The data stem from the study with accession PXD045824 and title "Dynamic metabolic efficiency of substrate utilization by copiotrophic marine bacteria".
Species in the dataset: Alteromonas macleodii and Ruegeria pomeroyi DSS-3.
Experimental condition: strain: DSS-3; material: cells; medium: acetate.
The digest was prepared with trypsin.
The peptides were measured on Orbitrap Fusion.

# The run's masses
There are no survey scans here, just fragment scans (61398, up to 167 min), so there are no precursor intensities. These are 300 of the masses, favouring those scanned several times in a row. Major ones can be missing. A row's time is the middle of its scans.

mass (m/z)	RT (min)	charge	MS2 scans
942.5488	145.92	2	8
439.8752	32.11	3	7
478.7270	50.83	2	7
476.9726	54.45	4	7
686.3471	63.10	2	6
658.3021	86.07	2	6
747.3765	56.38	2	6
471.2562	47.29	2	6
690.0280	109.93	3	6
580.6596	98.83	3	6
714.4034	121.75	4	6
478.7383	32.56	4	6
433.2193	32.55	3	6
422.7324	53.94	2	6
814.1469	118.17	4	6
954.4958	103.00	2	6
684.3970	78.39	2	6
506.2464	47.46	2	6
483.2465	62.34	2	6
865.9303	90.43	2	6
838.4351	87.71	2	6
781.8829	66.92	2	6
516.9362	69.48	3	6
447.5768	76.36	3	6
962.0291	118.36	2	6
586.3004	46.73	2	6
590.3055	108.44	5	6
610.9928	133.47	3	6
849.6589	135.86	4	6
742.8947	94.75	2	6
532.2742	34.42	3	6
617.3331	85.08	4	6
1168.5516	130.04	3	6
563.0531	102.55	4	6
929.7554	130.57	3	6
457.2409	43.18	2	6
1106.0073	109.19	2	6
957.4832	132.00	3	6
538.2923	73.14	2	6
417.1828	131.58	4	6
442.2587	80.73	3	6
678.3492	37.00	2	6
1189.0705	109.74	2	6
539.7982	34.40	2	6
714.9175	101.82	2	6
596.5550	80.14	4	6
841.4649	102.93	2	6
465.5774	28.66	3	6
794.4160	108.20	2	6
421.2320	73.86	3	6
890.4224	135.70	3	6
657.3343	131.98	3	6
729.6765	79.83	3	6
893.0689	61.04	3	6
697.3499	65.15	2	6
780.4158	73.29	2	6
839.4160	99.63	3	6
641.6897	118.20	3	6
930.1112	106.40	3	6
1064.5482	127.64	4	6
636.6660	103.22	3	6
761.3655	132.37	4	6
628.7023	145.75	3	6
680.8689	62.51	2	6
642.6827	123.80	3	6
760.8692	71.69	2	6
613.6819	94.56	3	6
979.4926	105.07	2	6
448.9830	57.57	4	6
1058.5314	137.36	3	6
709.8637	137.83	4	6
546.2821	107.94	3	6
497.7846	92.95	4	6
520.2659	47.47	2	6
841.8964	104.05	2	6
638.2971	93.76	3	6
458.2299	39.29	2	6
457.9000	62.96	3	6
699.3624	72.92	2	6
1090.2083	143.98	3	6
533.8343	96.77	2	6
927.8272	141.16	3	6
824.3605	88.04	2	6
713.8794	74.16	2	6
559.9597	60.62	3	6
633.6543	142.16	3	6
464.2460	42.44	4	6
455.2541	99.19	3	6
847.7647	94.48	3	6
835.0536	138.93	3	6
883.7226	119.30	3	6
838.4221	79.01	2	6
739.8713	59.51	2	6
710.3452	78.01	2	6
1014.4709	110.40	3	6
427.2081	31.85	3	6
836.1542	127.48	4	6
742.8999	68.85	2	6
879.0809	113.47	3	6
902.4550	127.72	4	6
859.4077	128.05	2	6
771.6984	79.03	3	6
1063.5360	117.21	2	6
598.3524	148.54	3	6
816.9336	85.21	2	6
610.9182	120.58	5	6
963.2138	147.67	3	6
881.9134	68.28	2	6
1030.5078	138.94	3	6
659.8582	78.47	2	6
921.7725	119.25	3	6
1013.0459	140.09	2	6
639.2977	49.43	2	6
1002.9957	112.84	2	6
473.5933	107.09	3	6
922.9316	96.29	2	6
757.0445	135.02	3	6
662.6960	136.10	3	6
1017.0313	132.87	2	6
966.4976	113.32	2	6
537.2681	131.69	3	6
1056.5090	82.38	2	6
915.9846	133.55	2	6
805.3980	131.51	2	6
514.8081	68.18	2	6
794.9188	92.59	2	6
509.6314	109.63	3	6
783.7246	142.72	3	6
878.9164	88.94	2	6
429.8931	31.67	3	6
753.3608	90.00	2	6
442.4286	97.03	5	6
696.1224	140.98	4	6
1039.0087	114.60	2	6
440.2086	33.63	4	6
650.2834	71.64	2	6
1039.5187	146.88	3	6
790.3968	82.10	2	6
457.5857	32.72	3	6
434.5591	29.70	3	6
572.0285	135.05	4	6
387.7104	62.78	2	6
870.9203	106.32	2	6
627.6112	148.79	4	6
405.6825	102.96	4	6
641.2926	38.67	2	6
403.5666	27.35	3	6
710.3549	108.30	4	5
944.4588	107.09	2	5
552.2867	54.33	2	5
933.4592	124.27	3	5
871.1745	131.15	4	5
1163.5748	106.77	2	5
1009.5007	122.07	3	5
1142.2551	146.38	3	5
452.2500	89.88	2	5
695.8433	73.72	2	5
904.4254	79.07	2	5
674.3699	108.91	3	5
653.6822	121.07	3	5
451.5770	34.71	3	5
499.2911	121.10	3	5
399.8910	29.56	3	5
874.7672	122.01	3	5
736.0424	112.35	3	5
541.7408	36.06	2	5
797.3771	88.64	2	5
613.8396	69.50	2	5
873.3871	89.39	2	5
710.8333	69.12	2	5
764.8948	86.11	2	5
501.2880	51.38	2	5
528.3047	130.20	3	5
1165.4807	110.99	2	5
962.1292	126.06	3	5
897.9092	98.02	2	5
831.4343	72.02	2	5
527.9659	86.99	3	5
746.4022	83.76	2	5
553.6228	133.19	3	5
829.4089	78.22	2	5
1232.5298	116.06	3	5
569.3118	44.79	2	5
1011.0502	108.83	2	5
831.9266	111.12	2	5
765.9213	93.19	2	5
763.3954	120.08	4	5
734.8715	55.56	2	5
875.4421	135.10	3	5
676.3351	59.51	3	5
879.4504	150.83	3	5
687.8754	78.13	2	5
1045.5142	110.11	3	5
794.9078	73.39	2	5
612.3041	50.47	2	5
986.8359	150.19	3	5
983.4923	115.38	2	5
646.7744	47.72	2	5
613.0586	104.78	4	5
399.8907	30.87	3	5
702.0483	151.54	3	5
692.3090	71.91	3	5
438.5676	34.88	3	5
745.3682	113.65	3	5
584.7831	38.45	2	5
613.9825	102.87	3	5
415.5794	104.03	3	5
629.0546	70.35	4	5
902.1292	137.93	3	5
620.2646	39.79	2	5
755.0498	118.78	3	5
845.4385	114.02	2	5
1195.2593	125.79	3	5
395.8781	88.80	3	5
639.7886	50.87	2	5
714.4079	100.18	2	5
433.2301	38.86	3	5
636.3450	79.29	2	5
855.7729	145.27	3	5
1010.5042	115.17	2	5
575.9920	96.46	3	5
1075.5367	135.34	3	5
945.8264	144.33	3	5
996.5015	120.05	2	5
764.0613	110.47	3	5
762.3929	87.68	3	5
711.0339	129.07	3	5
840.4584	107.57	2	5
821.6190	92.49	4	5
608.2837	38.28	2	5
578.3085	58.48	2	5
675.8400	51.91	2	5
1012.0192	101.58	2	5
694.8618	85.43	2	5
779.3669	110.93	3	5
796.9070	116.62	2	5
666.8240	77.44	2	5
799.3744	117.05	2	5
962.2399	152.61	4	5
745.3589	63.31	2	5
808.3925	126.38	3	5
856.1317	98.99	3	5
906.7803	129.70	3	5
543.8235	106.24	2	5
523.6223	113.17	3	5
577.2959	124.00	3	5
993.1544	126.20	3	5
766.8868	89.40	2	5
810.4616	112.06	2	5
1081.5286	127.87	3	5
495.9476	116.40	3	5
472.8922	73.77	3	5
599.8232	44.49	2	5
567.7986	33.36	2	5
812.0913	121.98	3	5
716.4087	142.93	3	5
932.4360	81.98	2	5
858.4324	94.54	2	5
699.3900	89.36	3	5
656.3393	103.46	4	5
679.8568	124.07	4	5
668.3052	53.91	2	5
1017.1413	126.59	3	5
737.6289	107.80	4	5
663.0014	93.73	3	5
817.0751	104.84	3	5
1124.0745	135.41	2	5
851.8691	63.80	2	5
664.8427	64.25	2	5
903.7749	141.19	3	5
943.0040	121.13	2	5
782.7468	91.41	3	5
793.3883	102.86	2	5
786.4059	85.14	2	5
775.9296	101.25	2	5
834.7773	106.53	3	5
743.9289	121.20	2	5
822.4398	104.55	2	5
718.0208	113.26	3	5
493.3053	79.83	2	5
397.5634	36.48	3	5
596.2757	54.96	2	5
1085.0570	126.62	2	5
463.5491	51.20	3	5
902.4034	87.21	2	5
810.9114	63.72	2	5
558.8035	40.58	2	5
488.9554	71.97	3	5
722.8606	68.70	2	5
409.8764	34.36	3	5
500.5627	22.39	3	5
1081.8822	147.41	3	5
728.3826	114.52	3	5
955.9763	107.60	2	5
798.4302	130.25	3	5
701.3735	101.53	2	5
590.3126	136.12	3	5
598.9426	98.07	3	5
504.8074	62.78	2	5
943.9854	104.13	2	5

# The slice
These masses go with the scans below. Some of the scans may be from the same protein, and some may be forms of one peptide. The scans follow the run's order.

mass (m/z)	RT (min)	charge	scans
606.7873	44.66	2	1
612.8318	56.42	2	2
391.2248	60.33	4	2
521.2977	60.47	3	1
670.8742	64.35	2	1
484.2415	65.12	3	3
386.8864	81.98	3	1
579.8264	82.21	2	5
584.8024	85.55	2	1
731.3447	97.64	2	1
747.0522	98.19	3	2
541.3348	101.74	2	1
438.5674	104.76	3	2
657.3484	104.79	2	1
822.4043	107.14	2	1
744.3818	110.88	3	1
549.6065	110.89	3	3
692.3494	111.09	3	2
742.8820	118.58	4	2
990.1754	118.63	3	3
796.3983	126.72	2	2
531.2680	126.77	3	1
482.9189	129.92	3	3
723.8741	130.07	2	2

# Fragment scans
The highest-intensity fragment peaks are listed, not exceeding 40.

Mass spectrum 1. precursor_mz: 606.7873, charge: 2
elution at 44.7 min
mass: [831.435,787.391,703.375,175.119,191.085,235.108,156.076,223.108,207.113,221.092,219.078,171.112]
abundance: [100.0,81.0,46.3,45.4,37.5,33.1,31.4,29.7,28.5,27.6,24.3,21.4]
First choice: M[Oxidation]AYWRQWR, tentative
Source protein: RNA-directed DNA polymerase (AVL55_02440, A0A126PVR7, Alteromonas macleodii), if the peptide is right
Marked peaks: 175.119 y1+, 191.085 a2+, 207.113 int AY-CO, 219.078 b2+, 235.108 int AY, 831.435 y5+

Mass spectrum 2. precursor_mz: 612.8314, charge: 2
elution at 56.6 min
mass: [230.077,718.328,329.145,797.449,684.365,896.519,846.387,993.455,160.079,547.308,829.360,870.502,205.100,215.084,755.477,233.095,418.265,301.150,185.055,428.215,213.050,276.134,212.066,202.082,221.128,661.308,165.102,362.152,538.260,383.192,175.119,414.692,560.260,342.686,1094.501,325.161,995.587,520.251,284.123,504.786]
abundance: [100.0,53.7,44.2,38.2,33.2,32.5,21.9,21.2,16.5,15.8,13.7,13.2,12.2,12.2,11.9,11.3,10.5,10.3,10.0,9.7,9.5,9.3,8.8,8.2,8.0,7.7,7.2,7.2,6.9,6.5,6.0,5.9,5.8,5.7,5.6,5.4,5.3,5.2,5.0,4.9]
First choice: DNVVIHEGTLK, firm
Source protein: Translation initiation factor IF-2 (infB, Q5LWL4)
Marked peaks: 202.082 a2+, 212.066 b2-H2O+, 213.050 b2-NH3+, 230.077 b2+, 301.150 a3+, 329.145 b3+, 342.686 y6++, 418.265 y4+, 428.215 b4+, 547.308 y5+, 684.365 y6+, 797.449 y7+, 896.519 y8+, 995.587 y9+
Further peaks fit a co-eluting peptide: MTFQGTC[Carbamidomethyl]QRP [z=2] - 233.095 b2+, 560.260 y4+, 661.308 y5+, 718.328 y6+, 846.387 y7+, 993.455 y8+, 1094.501 y9+

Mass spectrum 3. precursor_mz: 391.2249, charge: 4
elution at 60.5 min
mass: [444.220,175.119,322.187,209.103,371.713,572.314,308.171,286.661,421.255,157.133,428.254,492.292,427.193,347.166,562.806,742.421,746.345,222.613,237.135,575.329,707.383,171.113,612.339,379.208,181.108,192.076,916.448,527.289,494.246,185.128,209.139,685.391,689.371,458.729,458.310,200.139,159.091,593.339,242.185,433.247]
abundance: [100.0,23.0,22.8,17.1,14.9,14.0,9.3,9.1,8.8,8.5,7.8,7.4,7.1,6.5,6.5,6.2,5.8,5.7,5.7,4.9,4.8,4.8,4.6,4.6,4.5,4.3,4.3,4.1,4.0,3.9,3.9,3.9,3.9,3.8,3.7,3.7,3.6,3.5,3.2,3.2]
First choice: LAHVATNLGLKPGDR, firm
Source protein: Long-chain-fatty-acid--CoA ligase, putative (SPOA0282, Q5LKU7)
Marked peaks: 157.133 a2+, 171.113 int VA, 175.119 y1+, 181.108 int AH-CO, 185.128 b2+, 209.103 int AH, 209.139 int HV-CO, 222.613 y4++, 237.135 int HV, 242.185 int LK, 286.661 y5++, 308.171 int AHV, 322.187 b3+, 347.166 y3+, 371.713 y7++, 379.208 int AHVA, 421.255 b4+, 427.193 y4-NH3+, 428.254 y8++, 444.220 y4+, 492.292 b5+, 527.289 y10-NH3++, 562.806 y11-NH3++, 572.314 y5+, 575.329 b6-H2O+, 593.339 b6+, 612.339 y12-NH3++, 685.391 y6+, 707.383 b7+, 742.421 y7+

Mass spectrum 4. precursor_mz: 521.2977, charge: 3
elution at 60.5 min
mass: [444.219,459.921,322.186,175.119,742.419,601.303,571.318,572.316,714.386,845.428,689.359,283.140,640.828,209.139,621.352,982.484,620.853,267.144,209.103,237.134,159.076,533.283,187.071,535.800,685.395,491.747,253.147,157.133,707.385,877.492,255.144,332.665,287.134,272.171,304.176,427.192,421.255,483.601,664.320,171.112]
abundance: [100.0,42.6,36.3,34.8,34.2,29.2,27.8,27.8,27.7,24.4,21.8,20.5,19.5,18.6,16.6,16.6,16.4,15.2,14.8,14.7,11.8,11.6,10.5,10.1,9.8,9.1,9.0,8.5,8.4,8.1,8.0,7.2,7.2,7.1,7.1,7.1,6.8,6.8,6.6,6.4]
Same neutral mass as scan 3, in a different charge state and at about the same time. Shared peaks include that scan's b3+, b4+, b7+, y1+, y4+, y5+, y6+ and y7+.
First choice: LAHVATNLGLKPGDR, firm
Source protein: Long-chain-fatty-acid--CoA ligase, putative (SPOA0282, Q5LKU7)
Marked peaks: 157.133 a2+, 171.112 int VA, 175.119 y1+, 209.103 int AH, 209.139 int HV-CO, 237.134 int HV, 287.134 int ATN, 304.176 b3-H2O+, 322.186 b3+, 421.255 b4+, 427.192 y4-NH3+, 444.219 y4+, 459.921 y13+++, 483.601 y14+++, 535.800 y10++, 571.318 y11++, 572.316 y5+, 620.853 y12++, 621.352 y12++ 13C, 685.395 y6+, 707.385 b7+, 742.419 y7+, 877.492 b9+

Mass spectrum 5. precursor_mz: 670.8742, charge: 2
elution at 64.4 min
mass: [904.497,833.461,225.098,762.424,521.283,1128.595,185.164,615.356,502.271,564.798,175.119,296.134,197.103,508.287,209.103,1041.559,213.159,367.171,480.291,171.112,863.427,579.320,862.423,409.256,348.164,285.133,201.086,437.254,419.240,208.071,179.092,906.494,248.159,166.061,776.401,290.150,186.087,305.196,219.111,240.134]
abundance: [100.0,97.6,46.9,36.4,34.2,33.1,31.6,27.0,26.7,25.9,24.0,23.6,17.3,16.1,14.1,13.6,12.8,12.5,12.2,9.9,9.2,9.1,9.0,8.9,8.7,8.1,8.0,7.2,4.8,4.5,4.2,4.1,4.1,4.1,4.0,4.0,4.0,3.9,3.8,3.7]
First choice: VISHAAFLGQAAR, firm
Source protein: Long-chain-fatty-acid--CoA ligase, putative (SPOA0282, Q5LKU7)
Marked peaks: 171.112 int LG, 175.119 y1+, 185.164 a2+, 186.087 int GQ, 197.103 int SH-CO, 209.103 int HA, 213.159 b2+, 219.111 int AF, 225.098 int SH, 290.150 int AAF, 296.134 int SHA, 367.171 int SHAA, 409.256 a4+, 419.240 b4-H2O+, 437.254 b4+, 480.291 a5+, 502.271 y5+, 508.287 b5+, 521.283 y10++, 564.798 y11++, 579.320 b6+, 615.356 y6+, 762.424 y7+, 833.461 y8+, 904.497 y9+, 1041.559 y10+, 1128.595 y11+

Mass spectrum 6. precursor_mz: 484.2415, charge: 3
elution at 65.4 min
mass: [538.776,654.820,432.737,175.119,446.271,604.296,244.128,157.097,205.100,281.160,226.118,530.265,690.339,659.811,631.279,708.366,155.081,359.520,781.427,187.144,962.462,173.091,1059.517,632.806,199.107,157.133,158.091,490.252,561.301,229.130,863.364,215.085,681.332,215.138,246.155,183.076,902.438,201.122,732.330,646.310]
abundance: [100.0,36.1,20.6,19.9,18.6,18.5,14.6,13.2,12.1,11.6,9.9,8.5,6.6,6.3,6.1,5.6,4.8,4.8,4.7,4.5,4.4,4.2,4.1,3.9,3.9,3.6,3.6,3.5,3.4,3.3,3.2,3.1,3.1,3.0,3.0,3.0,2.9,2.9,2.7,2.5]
First choice: AATMPDRFDTVAR, firm
Source protein: Long-chain-fatty-acid--CoA ligase, putative (SPOA0282, Q5LKU7)
Marked peaks: 155.081 int AT-H2O, 158.091 y1-NH3+, 173.091 int AT, 175.119 y1+, 201.122 int TV, 226.118 b3-H2O+, 229.130 y2-NH3+, 244.128 b3+, 246.155 y2+, 432.737 y7++, 446.271 y4+, 490.252 y8++, 530.265 y9-NH3++, 538.776 y9++, 561.301 y5+, 604.296 y10++, 631.279 int PDRFD, 646.310 y11-NH3++, 654.820 y11++, 681.332 y12-H2O++, 690.339 y12++, 708.366 y6+, 732.330 int PDRFDT, 962.462 y8-NH3+, 1059.517 y9-NH3+

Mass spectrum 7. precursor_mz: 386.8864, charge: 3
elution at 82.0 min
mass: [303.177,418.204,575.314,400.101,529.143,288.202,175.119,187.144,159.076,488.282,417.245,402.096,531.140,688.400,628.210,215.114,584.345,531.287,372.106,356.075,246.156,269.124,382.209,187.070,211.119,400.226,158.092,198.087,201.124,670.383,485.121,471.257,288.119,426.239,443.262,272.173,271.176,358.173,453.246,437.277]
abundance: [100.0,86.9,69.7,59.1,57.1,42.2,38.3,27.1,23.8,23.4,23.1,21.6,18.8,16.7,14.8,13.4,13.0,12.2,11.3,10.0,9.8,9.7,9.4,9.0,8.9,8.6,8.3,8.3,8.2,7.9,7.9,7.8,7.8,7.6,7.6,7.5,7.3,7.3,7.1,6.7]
First choice: AAASGLLSAEIR, firm
Source protein: Translation initiation factor IF-2 (infB, Q5LWL4)
Marked peaks: 158.092 y1-NH3+, 175.119 y1+, 271.176 y2-NH3+, 288.119 int SAE, 288.202 y2+, 358.173 b5+, 417.245 y3+, 443.262 a6+, 453.246 b6-H2O+, 471.257 b6+, 488.282 y4+, 575.314 y5+, 584.345 b7+, 670.383 y6-H2O+, 688.400 y6+

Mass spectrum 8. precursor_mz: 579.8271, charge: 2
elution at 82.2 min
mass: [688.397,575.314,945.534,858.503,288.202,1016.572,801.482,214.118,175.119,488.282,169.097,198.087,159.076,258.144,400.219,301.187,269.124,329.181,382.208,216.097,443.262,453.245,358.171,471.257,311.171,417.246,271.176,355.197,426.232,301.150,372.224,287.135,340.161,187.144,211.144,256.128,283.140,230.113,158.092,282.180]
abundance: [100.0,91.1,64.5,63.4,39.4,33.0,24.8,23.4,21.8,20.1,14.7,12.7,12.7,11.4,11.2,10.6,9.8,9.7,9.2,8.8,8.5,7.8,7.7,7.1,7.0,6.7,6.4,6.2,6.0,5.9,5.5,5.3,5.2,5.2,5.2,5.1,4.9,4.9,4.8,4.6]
The same neutral mass as scan 7, at another charge and at about the same time. Shared peaks include that scan's b5+, b6+, y1+, y2+, y3+, y4+, y5+ and y6+.
First choice: AAASGLLSAEIR, firm
Source protein: Translation initiation factor IF-2 (infB, Q5LWL4)
Marked peaks: 158.092 y1-NH3+, 159.076 int AS, 175.119 y1+, 198.087 int ASG-H2O, 214.118 b3+, 216.097 int ASG, 230.113 int AAS, 258.144 int SGL, 271.176 y2-NH3+, 283.140 b4-H2O+, 287.135 int AASG, 288.202 y2+, 301.150 b4+, 329.181 int ASGL, 340.161 b5-H2O+, 358.171 b5+, 400.219 y3-NH3+, 417.246 y3+, 443.262 a6+, 453.245 b6-H2O+, 471.257 b6+, 488.282 y4+, 575.314 y5+, 688.397 y6+, 801.482 y7+, 858.503 y8+, 945.534 y9+, 1016.572 y10+

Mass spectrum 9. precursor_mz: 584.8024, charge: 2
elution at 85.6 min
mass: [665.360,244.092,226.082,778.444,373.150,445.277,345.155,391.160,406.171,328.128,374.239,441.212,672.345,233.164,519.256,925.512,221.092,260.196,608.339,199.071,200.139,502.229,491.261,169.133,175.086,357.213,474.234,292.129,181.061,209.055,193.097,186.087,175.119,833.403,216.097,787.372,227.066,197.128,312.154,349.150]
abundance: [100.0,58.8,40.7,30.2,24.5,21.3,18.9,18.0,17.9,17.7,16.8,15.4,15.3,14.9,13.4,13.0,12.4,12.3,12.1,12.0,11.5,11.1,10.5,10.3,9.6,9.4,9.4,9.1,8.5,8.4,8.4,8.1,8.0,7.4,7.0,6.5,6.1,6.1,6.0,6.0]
First choice: ENFIGYANIK, firm
Source protein: Translation initiation factor IF-2 (infB, Q5LWL4)
Marked peaks: 186.087 int AN, 193.097 int GY-CO, 216.097 a2+, 221.092 int GY, 226.082 b2-H2O+, 227.066 b2-NH3+, 244.092 b2+, 260.196 y2+, 292.129 int GYA, 349.150 int YAN, 357.213 y3-NH3+, 373.150 b3-H2O+, 374.239 y3+, 391.160 b3+, 406.171 int GYAN, 445.277 y4+, 608.339 y5+, 665.360 y6+, 778.444 y7+, 925.512 y8+

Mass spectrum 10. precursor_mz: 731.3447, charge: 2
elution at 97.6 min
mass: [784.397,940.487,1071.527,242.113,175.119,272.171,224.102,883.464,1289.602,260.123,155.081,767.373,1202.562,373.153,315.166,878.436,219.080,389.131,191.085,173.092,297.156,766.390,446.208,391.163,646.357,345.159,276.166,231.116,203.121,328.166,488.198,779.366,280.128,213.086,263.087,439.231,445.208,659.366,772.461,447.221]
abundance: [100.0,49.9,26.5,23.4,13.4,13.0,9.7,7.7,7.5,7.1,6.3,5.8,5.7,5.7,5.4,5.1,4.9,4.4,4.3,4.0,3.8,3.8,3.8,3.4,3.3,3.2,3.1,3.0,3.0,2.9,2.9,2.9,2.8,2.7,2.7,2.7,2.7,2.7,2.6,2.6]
First choice: ATSMMGVPTFYTR, firm
Source protein: Long-chain-fatty-acid--CoA ligase, putative (SPOA0282, Q5LKU7)
Marked peaks: 155.081 b2-H2O+, 173.092 b2+, 175.119 y1+, 191.085 int SM-CO, 219.080 int SM, 242.113 b3-H2O+, 260.123 b3+, 263.087 int MM, 276.166 y2+, 373.153 b4-H2O+, 391.163 b4+, 439.231 y3+, 766.390 y6-H2O+, 767.373 y6-NH3+, 784.397 y6+, 883.464 y7+, 940.487 y8+, 1071.527 y9+, 1202.562 y10+, 1289.602 y11+

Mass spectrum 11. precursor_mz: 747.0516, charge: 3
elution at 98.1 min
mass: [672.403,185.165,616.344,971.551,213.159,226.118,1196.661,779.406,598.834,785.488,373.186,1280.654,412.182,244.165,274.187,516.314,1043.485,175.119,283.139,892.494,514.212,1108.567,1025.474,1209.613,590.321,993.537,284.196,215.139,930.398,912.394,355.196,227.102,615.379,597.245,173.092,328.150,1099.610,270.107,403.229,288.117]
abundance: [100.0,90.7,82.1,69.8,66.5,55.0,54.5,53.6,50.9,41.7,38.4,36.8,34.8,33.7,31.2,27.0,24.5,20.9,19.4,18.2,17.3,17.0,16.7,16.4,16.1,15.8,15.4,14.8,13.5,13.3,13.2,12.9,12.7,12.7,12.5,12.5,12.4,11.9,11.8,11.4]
First choice: VTDPETGETLPQGEIGVIEVR, firm
Source protein: Long-chain-fatty-acid--CoA ligase, putative (SPOA0282, Q5LKU7)
Marked peaks: 175.119 y1+, 185.165 int VI-CO, 213.159 int VI, 215.139 int TL, 226.118 int PQ, 227.102 int PE, 270.107 int ETG-H2O, 274.187 y2+, 283.139 int PQG, 288.117 int ETG, 328.150 int PET, 403.229 y3+, 412.182 int PQGE, 514.212 int PETGE, 516.314 y4+, 590.321 y11-NH3++, 598.834 y11++, 615.379 y5+, 672.403 y6+, 785.488 y7+, 912.394 b9-H2O+, 930.398 b9+, 971.551 y9+, 1025.474 b10-H2O+, 1043.485 b10+, 1099.610 y10+, 1196.661 y11+

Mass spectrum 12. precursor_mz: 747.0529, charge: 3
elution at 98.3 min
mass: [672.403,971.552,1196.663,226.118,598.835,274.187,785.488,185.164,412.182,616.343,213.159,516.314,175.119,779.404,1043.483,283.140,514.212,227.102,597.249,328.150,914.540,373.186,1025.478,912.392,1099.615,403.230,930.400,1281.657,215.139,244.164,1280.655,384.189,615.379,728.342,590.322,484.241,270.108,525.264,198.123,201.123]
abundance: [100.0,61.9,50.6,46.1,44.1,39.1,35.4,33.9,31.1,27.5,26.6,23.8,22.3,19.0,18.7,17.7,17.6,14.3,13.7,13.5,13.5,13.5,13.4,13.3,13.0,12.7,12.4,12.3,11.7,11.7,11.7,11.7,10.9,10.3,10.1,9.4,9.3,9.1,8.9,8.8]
The same precursor as scan 11 and at about the same time. Recurring here: scan 11's y4+, y5+, y6+, y7+, y9+, y10+, y11+ and y11++.
First choice: VTDPETGETLPQGEIGVIEVR, firm
Source protein: Long-chain-fatty-acid--CoA ligase, putative (SPOA0282, Q5LKU7)
Marked peaks: 175.119 y1+, 185.164 int VI-CO, 198.123 int PQ-CO, 201.123 b2+, 213.159 int VI, 215.139 int TL, 226.118 int PQ, 227.102 int PE, 274.187 y2+, 283.140 int PQG, 328.150 int PET, 403.230 y3+, 412.182 int PQGE, 514.212 int PETGE, 516.314 y4+, 525.264 int PQGEI, 590.322 y11-NH3++, 598.835 y11++, 615.379 y5+, 672.403 y6+, 785.488 y7+, 912.392 b9-H2O+, 930.400 b9+, 971.552 y9+, 1025.478 b10-H2O+, 1043.483 b10+, 1099.615 y10+, 1196.663 y11+

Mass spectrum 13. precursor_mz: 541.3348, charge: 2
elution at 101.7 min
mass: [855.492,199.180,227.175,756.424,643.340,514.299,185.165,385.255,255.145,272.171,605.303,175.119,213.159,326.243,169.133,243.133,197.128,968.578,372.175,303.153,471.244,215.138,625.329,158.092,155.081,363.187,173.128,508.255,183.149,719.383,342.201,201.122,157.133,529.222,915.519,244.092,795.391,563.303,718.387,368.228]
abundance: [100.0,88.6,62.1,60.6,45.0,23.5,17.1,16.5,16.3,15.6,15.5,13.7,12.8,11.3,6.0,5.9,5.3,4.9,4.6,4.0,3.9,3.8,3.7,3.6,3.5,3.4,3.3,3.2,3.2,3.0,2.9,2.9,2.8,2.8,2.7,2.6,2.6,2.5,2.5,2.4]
First choice: LIVLEELPR, firm
Source protein: Long-chain-fatty-acid--CoA ligase, putative (SPOA0282, Q5LKU7)
Marked peaks: 158.092 y1-NH3+, 175.119 y1+, 185.165 int IV-CO, 199.180 a2+, 213.159 int IV, 215.138 int LE-CO, 227.175 b2+, 243.133 int LE, 255.145 y2-NH3+, 272.171 y2+, 326.243 b3+, 342.201 int VLE, 368.228 y3-NH3+, 372.175 int LEE, 385.255 y3+, 471.244 int VLEE, 514.299 y4+, 625.329 y5-H2O+, 643.340 y5+, 756.424 y6+, 855.492 y7+, 968.578 y8+
Further peaks fit a co-eluting peptide: DQEGVILATMTVTDK [z=3] - 244.092 b2+, 363.187 y3+, 529.222 b5+, 563.303 y5+, 795.391 y7+

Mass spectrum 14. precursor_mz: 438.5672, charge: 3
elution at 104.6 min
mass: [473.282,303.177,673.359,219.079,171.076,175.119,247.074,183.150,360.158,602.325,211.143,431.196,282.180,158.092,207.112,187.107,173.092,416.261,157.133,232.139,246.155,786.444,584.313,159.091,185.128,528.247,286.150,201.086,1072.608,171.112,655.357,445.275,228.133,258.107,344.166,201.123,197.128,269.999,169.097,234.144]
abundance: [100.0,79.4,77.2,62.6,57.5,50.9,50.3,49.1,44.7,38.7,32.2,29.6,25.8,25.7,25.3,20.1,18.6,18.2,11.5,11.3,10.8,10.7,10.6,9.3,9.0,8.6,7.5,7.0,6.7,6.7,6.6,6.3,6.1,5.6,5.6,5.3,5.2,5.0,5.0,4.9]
First choice: DMLAPIAEGLGAR, firm
Source protein: Long-chain-fatty-acid--CoA ligase, putative (SPOA0282, Q5LKU7)
Marked peaks: 157.133 int LA-CO, 158.092 y1-NH3+, 169.097 int AP, 171.112 int GL, 173.092 int AE-CO, 175.119 y1+, 183.150 int PI-CO, 185.128 int LA, 201.086 int AE, 211.143 int PI, 219.079 a2+, 228.133 int GLG, 246.155 y2+, 247.074 b2+, 258.107 int AEG, 282.180 int LAP, 286.150 y3-NH3+, 303.177 y3+, 360.158 b3+, 416.261 y4+, 431.196 b4+, 473.282 y5+, 528.247 b5+, 584.313 y6-H2O+, 602.325 y6+, 655.357 y7-H2O+, 673.359 y7+, 786.444 y8+

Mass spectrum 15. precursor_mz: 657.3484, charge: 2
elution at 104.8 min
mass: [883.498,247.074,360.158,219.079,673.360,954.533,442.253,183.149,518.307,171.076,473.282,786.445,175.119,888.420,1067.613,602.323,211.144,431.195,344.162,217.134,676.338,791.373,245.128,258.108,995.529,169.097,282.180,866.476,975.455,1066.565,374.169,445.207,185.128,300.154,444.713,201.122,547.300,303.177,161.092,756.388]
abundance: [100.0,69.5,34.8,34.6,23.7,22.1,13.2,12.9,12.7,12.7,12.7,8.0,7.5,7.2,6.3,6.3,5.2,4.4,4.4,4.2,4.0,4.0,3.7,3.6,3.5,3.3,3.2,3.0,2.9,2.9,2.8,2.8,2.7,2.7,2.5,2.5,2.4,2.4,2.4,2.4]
The same neutral mass as scan 14, in a different charge state and at about the same time. Recurring here: scan 14's b3+, b4+, y1+, y3+, y5+, y6+, y7+ and y8+.
First choice: DMLAPIAEGLGAR, firm
Source protein: Long-chain-fatty-acid--CoA ligase, putative (SPOA0282, Q5LKU7)
Marked peaks: 169.097 int AP, 175.119 y1+, 183.149 int PI-CO, 185.128 int LA, 211.144 int PI, 219.079 a2+, 247.074 b2+, 258.108 int AEG, 282.180 int LAP, 300.154 int EGL, 303.177 y3+, 360.158 b3+, 431.195 b4+, 442.253 y9++, 473.282 y5+, 602.323 y6+, 673.360 y7+, 786.445 y8+, 866.476 y9-NH3+, 883.498 y9+, 954.533 y10+, 1067.613 y11+

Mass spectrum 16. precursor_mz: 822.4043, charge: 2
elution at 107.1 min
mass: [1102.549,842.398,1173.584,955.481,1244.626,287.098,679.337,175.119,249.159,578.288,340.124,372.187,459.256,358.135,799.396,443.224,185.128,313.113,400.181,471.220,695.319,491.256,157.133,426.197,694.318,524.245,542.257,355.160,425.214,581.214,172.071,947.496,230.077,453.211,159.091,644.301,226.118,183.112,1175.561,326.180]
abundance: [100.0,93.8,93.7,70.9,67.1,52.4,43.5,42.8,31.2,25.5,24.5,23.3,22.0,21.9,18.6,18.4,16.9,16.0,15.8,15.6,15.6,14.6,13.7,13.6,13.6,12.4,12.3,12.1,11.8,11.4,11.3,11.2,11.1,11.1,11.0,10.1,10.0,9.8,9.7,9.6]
First choice: GGGDLAAFLYTSGTTGR, firm
Source protein: Long-chain-fatty-acid--CoA ligase, putative (SPOA0282, Q5LKU7)
Marked peaks: 157.133 int LA-CO, 172.071 b3+, 175.119 y1+, 185.128 int LA, 230.077 int GGD, 287.098 b4+, 372.187 a5+, 400.181 b5+, 443.224 a6+, 453.211 b6-H2O+, 471.220 b6+, 491.256 y5+, 524.245 b7-H2O+, 542.257 b7+, 578.288 y6+, 679.337 y7+, 842.398 y8+, 955.481 y9+, 1102.549 y10+, 1173.584 y11+, 1244.626 y12+

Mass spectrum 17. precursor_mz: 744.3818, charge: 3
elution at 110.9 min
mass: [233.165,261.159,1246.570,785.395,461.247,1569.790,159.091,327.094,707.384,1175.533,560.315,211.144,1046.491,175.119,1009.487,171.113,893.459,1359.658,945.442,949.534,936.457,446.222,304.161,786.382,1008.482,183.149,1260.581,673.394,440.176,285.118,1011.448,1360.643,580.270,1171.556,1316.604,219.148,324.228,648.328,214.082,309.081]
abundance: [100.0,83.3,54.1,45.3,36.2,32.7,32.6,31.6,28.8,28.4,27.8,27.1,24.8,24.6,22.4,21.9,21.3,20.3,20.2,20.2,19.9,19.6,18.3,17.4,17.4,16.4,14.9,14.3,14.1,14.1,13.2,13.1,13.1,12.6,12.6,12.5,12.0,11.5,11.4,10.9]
First choice: LFVSGSAPLLAETHVEFEER, firm
Source protein: Long-chain-fatty-acid--CoA ligase, putative (SPOA0282, Q5LKU7)
Marked peaks: 175.119 y1+, 183.149 int PL-CO, 211.144 int PL, 233.165 a2+, 261.159 b2+, 304.161 y2+, 324.228 int PLL, 580.270 y4+, 785.395 y13++, 936.457 y17++, 945.442 y7+, 1046.491 y8+, 1175.533 y9+, 1246.570 y10+, 1359.658 y11+, 1569.790 y13+

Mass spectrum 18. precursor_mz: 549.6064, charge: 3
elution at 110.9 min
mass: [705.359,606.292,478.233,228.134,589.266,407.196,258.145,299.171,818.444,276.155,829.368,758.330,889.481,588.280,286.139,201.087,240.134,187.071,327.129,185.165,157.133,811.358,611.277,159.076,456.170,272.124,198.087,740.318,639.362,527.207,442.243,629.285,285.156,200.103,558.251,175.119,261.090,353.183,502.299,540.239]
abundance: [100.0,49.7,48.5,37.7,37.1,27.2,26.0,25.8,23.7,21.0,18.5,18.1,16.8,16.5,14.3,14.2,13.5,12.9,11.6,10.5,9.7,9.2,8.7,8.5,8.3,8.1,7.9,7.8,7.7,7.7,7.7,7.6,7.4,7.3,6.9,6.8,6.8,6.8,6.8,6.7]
First choice: ADVQGSAEAIVQAMEK, firm
Source protein: Translation initiation factor IF-2 (infB, Q5LWL4)
Marked peaks: 159.076 a2+, 187.071 b2+, 200.103 int QA, 201.087 int AE, 228.134 int VQ, 258.145 a3+, 261.090 int ME, 272.124 int AEA, 276.155 y2+, 285.156 int VQG, 286.139 b3+, 299.171 int VQA, 353.183 y6++, 407.196 y3+, 478.233 y4+, 540.239 b6-H2O+, 558.251 b6+, 588.280 y5-H2O+, 589.266 y5-NH3+, 606.292 y5+, 611.277 b7-H2O+, 629.285 b7+, 705.359 y6+, 740.318 b8-H2O+, 758.330 b8+, 811.358 b9-H2O+, 818.444 y7+, 829.368 b9+, 889.481 y8+

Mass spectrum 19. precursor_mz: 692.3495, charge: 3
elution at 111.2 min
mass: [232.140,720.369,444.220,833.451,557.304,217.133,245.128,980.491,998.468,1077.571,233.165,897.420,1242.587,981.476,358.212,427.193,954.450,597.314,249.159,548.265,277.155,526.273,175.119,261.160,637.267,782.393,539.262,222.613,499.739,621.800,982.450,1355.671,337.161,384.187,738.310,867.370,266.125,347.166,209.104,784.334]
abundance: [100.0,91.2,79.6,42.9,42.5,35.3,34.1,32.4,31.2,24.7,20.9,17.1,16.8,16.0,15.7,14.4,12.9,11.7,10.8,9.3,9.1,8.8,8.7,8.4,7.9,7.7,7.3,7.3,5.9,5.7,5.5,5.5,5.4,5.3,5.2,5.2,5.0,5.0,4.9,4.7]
First choice: LFGAHAGQDTPFLYLPDGR, firm
Source protein: Long-chain-fatty-acid--CoA ligase, putative (SPOA0282, Q5LKU7)
Marked peaks: 175.119 y1+, 209.104 int AH, 217.133 int PF-CO, 222.613 y4++, 232.140 y2+, 233.165 a2+, 245.128 int PF, 249.159 int LY-CO, 261.160 b2+, 266.125 int GAH, 277.155 int LY, 337.161 int GAHA, 347.166 y3+, 358.212 int PFL, 427.193 y4-NH3+, 444.220 y4+, 499.739 b10++, 526.273 b5+, 539.262 b11-H2O++, 548.265 b11++, 557.304 y5+, 597.314 b6+, 621.800 b12++, 720.369 y6+, 782.393 b8+, 833.451 y7+, 897.420 b9+, 981.476 y18++, 998.468 b10+, 1077.571 y9+, 1242.587 b12+, 1355.671 b13+

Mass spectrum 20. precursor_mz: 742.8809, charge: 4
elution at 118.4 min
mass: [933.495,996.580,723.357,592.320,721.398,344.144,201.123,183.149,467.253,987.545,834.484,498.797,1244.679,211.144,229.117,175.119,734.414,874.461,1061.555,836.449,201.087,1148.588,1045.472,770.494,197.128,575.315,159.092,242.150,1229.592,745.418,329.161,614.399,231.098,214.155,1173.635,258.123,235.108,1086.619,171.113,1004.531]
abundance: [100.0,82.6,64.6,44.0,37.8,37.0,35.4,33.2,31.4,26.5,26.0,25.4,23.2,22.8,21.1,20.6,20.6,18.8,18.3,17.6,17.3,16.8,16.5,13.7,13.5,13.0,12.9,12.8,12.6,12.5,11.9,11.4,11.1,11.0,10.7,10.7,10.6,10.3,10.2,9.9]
First choice: VLHSGVGAITETDVGLAEASGAPIMGFNVR, good
Source protein: Translation initiation factor IF-2 (infB, Q5LWL4)
Marked peaks: 171.113 int GL, 175.119 y1+, 183.149 int PI-CO, 201.087 int AE, 211.144 int PI, 231.098 int TE, 242.150 int GAI, 467.253 y8++, 592.320 y5+, 721.398 b8+, 723.357 y6+, 834.484 b9+, 836.449 y7+, 933.495 y8+, 1004.531 y9+, 1061.555 y10+, 1148.588 y11+

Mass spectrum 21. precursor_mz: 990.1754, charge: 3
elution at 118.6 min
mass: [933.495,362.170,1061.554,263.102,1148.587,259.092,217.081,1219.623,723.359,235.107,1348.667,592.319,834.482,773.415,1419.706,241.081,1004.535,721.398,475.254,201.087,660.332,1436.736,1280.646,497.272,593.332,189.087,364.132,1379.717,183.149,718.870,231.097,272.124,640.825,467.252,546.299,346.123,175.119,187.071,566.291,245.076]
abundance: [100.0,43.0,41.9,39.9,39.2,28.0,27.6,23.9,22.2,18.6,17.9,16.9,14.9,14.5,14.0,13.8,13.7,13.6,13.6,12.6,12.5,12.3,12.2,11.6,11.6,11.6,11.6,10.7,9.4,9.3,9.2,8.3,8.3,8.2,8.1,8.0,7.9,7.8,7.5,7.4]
Same neutral mass as scan 20, in a different charge state and at about the same time. The peaks in common include scan 20's y1+, y5+, y6+, y8+, y8++, y9+, y10+ and y11+.
First choice: VLHSGVGAITETDVGLAEASGAPIMGFNVR, firm
Source protein: Translation initiation factor IF-2 (infB, Q5LWL4)
Marked peaks: 175.119 y1+, 189.087 int TD-CO, 201.087 int AE, 217.081 int TD, 231.097 int TE, 272.124 int DVG, 346.123 int ETD, 467.252 y8++, 592.319 y5+, 640.825 b13++, 718.870 b15++, 721.398 b8+, 723.359 y6+, 834.482 b9+, 933.495 y8+, 1004.535 y9+, 1061.554 y10+, 1148.587 y11+, 1219.623 y12+, 1280.646 b13+, 1348.667 y13+, 1379.717 b14+, 1419.706 y14+, 1436.736 b15+
Further peaks fit a co-eluting peptide: DFVIANISAPSGLAASAAEEEDEEGESEE [z=3] - 263.102 b2+, 362.170 b3+, 364.132 y3+, 475.254 b4+, 660.332 b6+, 773.415 b7+

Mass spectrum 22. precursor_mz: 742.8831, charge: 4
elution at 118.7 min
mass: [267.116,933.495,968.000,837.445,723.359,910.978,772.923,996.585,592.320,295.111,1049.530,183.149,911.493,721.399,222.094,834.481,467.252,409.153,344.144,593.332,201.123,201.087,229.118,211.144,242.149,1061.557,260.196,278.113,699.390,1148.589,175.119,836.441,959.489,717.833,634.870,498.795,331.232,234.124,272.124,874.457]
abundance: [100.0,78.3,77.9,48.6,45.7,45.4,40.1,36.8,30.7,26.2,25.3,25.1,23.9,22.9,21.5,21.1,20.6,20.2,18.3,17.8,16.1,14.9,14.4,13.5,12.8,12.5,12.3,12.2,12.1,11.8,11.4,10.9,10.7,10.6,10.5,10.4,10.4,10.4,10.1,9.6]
The same neutral mass as scan 21, in a different charge state and at about the same time. Recurring here: that scan's b9+, y1+, y5+, y6+, y8+, y8++, y10+ and y11+.
First choice: VLHSGVGAITETDVGLAEASGAPIMGFNVR, good
Source protein: Translation initiation factor IF-2 (infB, Q5LWL4)
Marked peaks: 175.119 y1+, 242.149 int GAI, 272.124 int DVG, 467.252 y8++, 592.320 y5+, 721.399 b8+, 723.359 y6+, 834.481 b9+, 836.441 y7+, 910.978 b19++, 933.495 y8+, 1061.557 y10+, 1148.589 y11+

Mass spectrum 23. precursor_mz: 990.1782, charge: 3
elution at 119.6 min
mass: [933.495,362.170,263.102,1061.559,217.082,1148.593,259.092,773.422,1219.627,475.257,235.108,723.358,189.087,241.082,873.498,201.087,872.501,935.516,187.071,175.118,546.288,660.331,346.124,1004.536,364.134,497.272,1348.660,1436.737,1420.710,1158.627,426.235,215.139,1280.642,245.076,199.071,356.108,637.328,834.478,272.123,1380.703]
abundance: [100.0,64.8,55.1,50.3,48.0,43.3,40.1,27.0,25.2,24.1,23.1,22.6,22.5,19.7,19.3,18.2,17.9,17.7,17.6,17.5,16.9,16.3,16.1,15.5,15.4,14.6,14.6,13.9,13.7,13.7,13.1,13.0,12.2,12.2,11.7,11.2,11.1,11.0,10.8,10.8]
Same precursor as scan 21. Recurring here: scan 21's y1+, y6+, y8+, y9+, y10+, y11+, y12+ and y13+.
First choice: VLHSGVGAITETDVGLAEASGAPIMGFNVR, good
Source protein: Translation initiation factor IF-2 (infB, Q5LWL4)
Marked peaks: 175.118 y1+, 272.123 int DVG, 346.124 int ETD, 723.358 y6+, 834.478 b9+, 933.495 y8+, 935.516 b10+, 1004.536 y9+, 1061.559 y10+, 1148.593 y11+, 1219.627 y12+, 1280.642 b13+, 1348.660 y13+, 1436.737 b15+
Further peaks fit a co-eluting peptide: DFVIANISAPSGLAASAAEEEDEEGESEE [z=3] - 263.102 b2+, 362.170 b3+, 364.134 y3+, 475.257 b4+, 546.288 b5+, 660.331 b6+, 773.422 b7+

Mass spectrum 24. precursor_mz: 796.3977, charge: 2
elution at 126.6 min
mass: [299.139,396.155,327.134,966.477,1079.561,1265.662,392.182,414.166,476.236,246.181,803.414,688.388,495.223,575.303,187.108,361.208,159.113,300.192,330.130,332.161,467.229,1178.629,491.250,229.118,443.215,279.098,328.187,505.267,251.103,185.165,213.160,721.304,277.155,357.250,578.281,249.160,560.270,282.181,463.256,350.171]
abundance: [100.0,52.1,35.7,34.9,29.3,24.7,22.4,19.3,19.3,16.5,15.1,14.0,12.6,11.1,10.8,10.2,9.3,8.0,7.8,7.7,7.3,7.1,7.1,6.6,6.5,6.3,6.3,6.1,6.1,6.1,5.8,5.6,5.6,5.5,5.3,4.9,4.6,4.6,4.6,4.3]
First choice: YYSVIYDLVDDVK, firm
Source protein: Translation initiation factor IF-2 (infB, Q5LWL4)
Marked peaks: 159.113 int SV-CO, 185.165 int VI-CO, 187.108 int SV, 213.160 int VI, 229.118 int DL, 246.181 y2+, 249.160 int IY-CO, 251.103 int YS, 277.155 int IY, 279.098 int YD, 282.181 int SVI-H2O, 299.139 a2+, 300.192 int SVI, 327.134 b2+, 328.187 int DLV, 330.130 int VDD, 332.161 int YSV-H2O, 350.171 int YSV, 361.208 y3+, 392.182 int IYD, 396.155 b3-H2O+, 414.166 b3+, 443.215 int DLVD, 463.256 int YSVI, 476.236 y4+, 491.250 int VIYD, 495.223 b4-H2O+, 505.267 int IYDL, 575.303 y5+, 688.388 y6+, 803.414 y7+, 966.477 y8+, 1079.561 y9+, 1178.629 y10+, 1265.662 y11+

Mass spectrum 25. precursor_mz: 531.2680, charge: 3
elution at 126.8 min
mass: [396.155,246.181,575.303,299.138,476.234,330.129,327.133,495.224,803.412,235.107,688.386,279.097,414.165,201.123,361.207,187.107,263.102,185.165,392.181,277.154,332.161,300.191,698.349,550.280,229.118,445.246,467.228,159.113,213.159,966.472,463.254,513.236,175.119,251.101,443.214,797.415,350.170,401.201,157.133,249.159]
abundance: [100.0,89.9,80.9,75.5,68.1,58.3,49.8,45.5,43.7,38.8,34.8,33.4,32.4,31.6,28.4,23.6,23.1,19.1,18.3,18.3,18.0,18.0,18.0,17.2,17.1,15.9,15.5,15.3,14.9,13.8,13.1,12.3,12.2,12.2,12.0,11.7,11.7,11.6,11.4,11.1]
Same neutral mass as scan 24, at another charge and at about the same time. Shared peaks include scan 24's b3+, y2+, y3+, y4+, y5+, y6+, y7+ and y8+.
First choice: YYSVIYDLVDDVK, firm
Source protein: Translation initiation factor IF-2 (infB, Q5LWL4)
Marked peaks: 159.113 int SV-CO, 185.165 int VI-CO, 187.107 int SV, 201.123 int DL-CO, 213.159 int VI, 229.118 int DL, 246.181 y2+, 249.159 int IY-CO, 251.101 int YS, 277.154 int IY, 279.097 int YD, 299.138 a2+, 300.191 int SVI, 327.133 b2+, 330.129 int VDD, 332.161 int YSV-H2O, 350.170 int YSV, 361.207 y3+, 392.181 int IYD, 396.155 b3-H2O+, 414.165 b3+, 443.214 int DLVD, 463.254 int YSVI, 476.234 y4+, 495.224 b4-H2O+, 513.236 b4+, 575.303 y5+, 688.386 y6+, 803.412 y7+, 966.472 y8+

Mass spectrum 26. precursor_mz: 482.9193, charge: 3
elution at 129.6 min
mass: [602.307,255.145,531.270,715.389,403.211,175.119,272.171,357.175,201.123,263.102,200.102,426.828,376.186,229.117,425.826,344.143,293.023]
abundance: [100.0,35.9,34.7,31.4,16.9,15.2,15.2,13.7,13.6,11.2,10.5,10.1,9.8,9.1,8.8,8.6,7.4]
First choice: FDLDQIIAQMPR, firm
Source protein: Long-chain-fatty-acid--CoA ligase, putative (SPOA0282, Q5LKU7)
Marked peaks: 175.119 y1+, 200.102 int AQ, 201.123 int DL-CO, 229.117 int DL, 255.145 y2-NH3+, 263.102 b2+, 272.171 y2+, 344.143 int DLD, 357.175 int LDQ, 376.186 b3+, 403.211 y3+, 531.270 y4+, 602.307 y5+, 715.389 y6+

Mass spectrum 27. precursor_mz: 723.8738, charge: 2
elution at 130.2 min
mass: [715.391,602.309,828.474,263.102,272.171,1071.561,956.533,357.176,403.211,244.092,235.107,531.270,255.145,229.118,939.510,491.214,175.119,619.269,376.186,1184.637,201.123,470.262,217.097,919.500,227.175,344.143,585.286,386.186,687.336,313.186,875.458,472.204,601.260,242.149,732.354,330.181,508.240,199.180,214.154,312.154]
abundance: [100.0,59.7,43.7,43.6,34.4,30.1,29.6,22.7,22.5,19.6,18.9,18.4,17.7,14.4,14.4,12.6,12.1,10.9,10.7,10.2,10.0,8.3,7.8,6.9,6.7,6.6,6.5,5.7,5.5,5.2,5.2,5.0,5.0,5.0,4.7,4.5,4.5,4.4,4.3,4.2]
Same neutral mass as scan 26, at another charge. Shared peaks include that scan's b2+, b3+, y1+, y2+, y3+, y4+, y5+ and y6+.
First choice: FDLDQIIAQMPR, firm
Source protein: Long-chain-fatty-acid--CoA ligase, putative (SPOA0282, Q5LKU7)
Marked peaks: 175.119 y1+, 199.180 int II-CO, 201.123 int DL-CO, 214.154 int QI-CO, 227.175 int II, 229.118 int DL, 235.107 a2+, 242.149 int QI, 244.092 int DQ, 255.145 y2-NH3+, 263.102 b2+, 272.171 y2+, 313.186 int IAQ, 344.143 int DLD, 357.176 int LDQ, 376.186 b3+, 386.186 y3-NH3+, 403.211 y3+, 470.262 int LDQI, 472.204 int DLDQ, 491.214 b4+, 531.270 y4+, 585.286 y5-NH3+, 601.260 b5-H2O+, 602.309 y5+, 619.269 b5+, 715.391 y6+, 732.354 b6+, 828.474 y7+, 939.510 y8-NH3+, 956.533 y8+, 1071.561 y9+, 1184.637 y10+

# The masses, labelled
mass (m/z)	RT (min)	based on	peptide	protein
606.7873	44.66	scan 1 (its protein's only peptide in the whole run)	M[Oxidation]AYWRQWR (only a guess)	RNA-directed DNA polymerase (A0A126PVR7), if the peptide is right (rests on one peptide)
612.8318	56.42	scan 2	DNVVIHEGTLK	infB
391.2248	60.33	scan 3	LAHVATNLGLKPGDR	Long-chain-fatty-acid--CoA ligase, putative (Q5LKU7)
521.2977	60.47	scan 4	LAHVATNLGLKPGDR	Long-chain-fatty-acid--CoA ligase, putative (Q5LKU7)
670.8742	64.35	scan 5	VISHAAFLGQAAR	Long-chain-fatty-acid--CoA ligase, putative (Q5LKU7)
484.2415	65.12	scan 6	AATMPDRFDTVAR	Long-chain-fatty-acid--CoA ligase, putative (Q5LKU7)
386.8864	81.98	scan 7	AAASGLLSAEIR	infB
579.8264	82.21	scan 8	AAASGLLSAEIR	infB
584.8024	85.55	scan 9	ENFIGYANIK	infB
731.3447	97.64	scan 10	ATSMMGVPTFYTR	Long-chain-fatty-acid--CoA ligase, putative (Q5LKU7)
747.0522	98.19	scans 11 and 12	VTDPETGETLPQGEIGVIEVR	Long-chain-fatty-acid--CoA ligase, putative (Q5LKU7)
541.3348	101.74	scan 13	LIVLEELPR	Long-chain-fatty-acid--CoA ligase, putative (Q5LKU7)
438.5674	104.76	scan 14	DMLAPIAEGLGAR	Long-chain-fatty-acid--CoA ligase, putative (Q5LKU7)
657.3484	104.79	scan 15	DMLAPIAEGLGAR	Long-chain-fatty-acid--CoA ligase, putative (Q5LKU7)
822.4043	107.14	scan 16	GGGDLAAFLYTSGTTGR	Long-chain-fatty-acid--CoA ligase, putative (Q5LKU7)
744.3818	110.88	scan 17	LFVSGSAPLLAETHVEFEER	Long-chain-fatty-acid--CoA ligase, putative (Q5LKU7)
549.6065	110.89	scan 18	ADVQGSAEAIVQAMEK	infB
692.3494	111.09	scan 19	LFGAHAGQDTPFLYLPDGR	Long-chain-fatty-acid--CoA ligase, putative (Q5LKU7)
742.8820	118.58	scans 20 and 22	VLHSGVGAITETDVGLAEASGAPIMGFNVR	infB
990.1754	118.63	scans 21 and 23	VLHSGVGAITETDVGLAEASGAPIMGFNVR	infB
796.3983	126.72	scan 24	YYSVIYDLVDDVK	infB
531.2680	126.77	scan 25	YYSVIYDLVDDVK	infB
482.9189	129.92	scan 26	FDLDQIIAQMPR	Long-chain-fatty-acid--CoA ligase, putative (Q5LKU7)
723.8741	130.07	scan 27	FDLDQIIAQMPR	Long-chain-fatty-acid--CoA ligase, putative (Q5LKU7)

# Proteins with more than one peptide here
- Scans 2, 7, 8, 9, 18, 20, 21, 22, 23, 24 and 25: 6 peptides of Translation initiation factor IF-2 (infB, Q5LWL4). These scans cover residues 640-655, 665-694, 712-746 and 778-788 of its 835 residues.
- Scans 3, 4, 5, 6, 10, 11, 12, 13, 14, 15, 16, 17, 19, 26 and 27: 11 peptides of Long-chain-fatty-acid--CoA ligase, putative (SPOA0282, Q5LKU7). These scans cover residues 9-55, 112-124, 140-169, 231-255, 272-291, 333-353 and 475-483 of its 505 residues.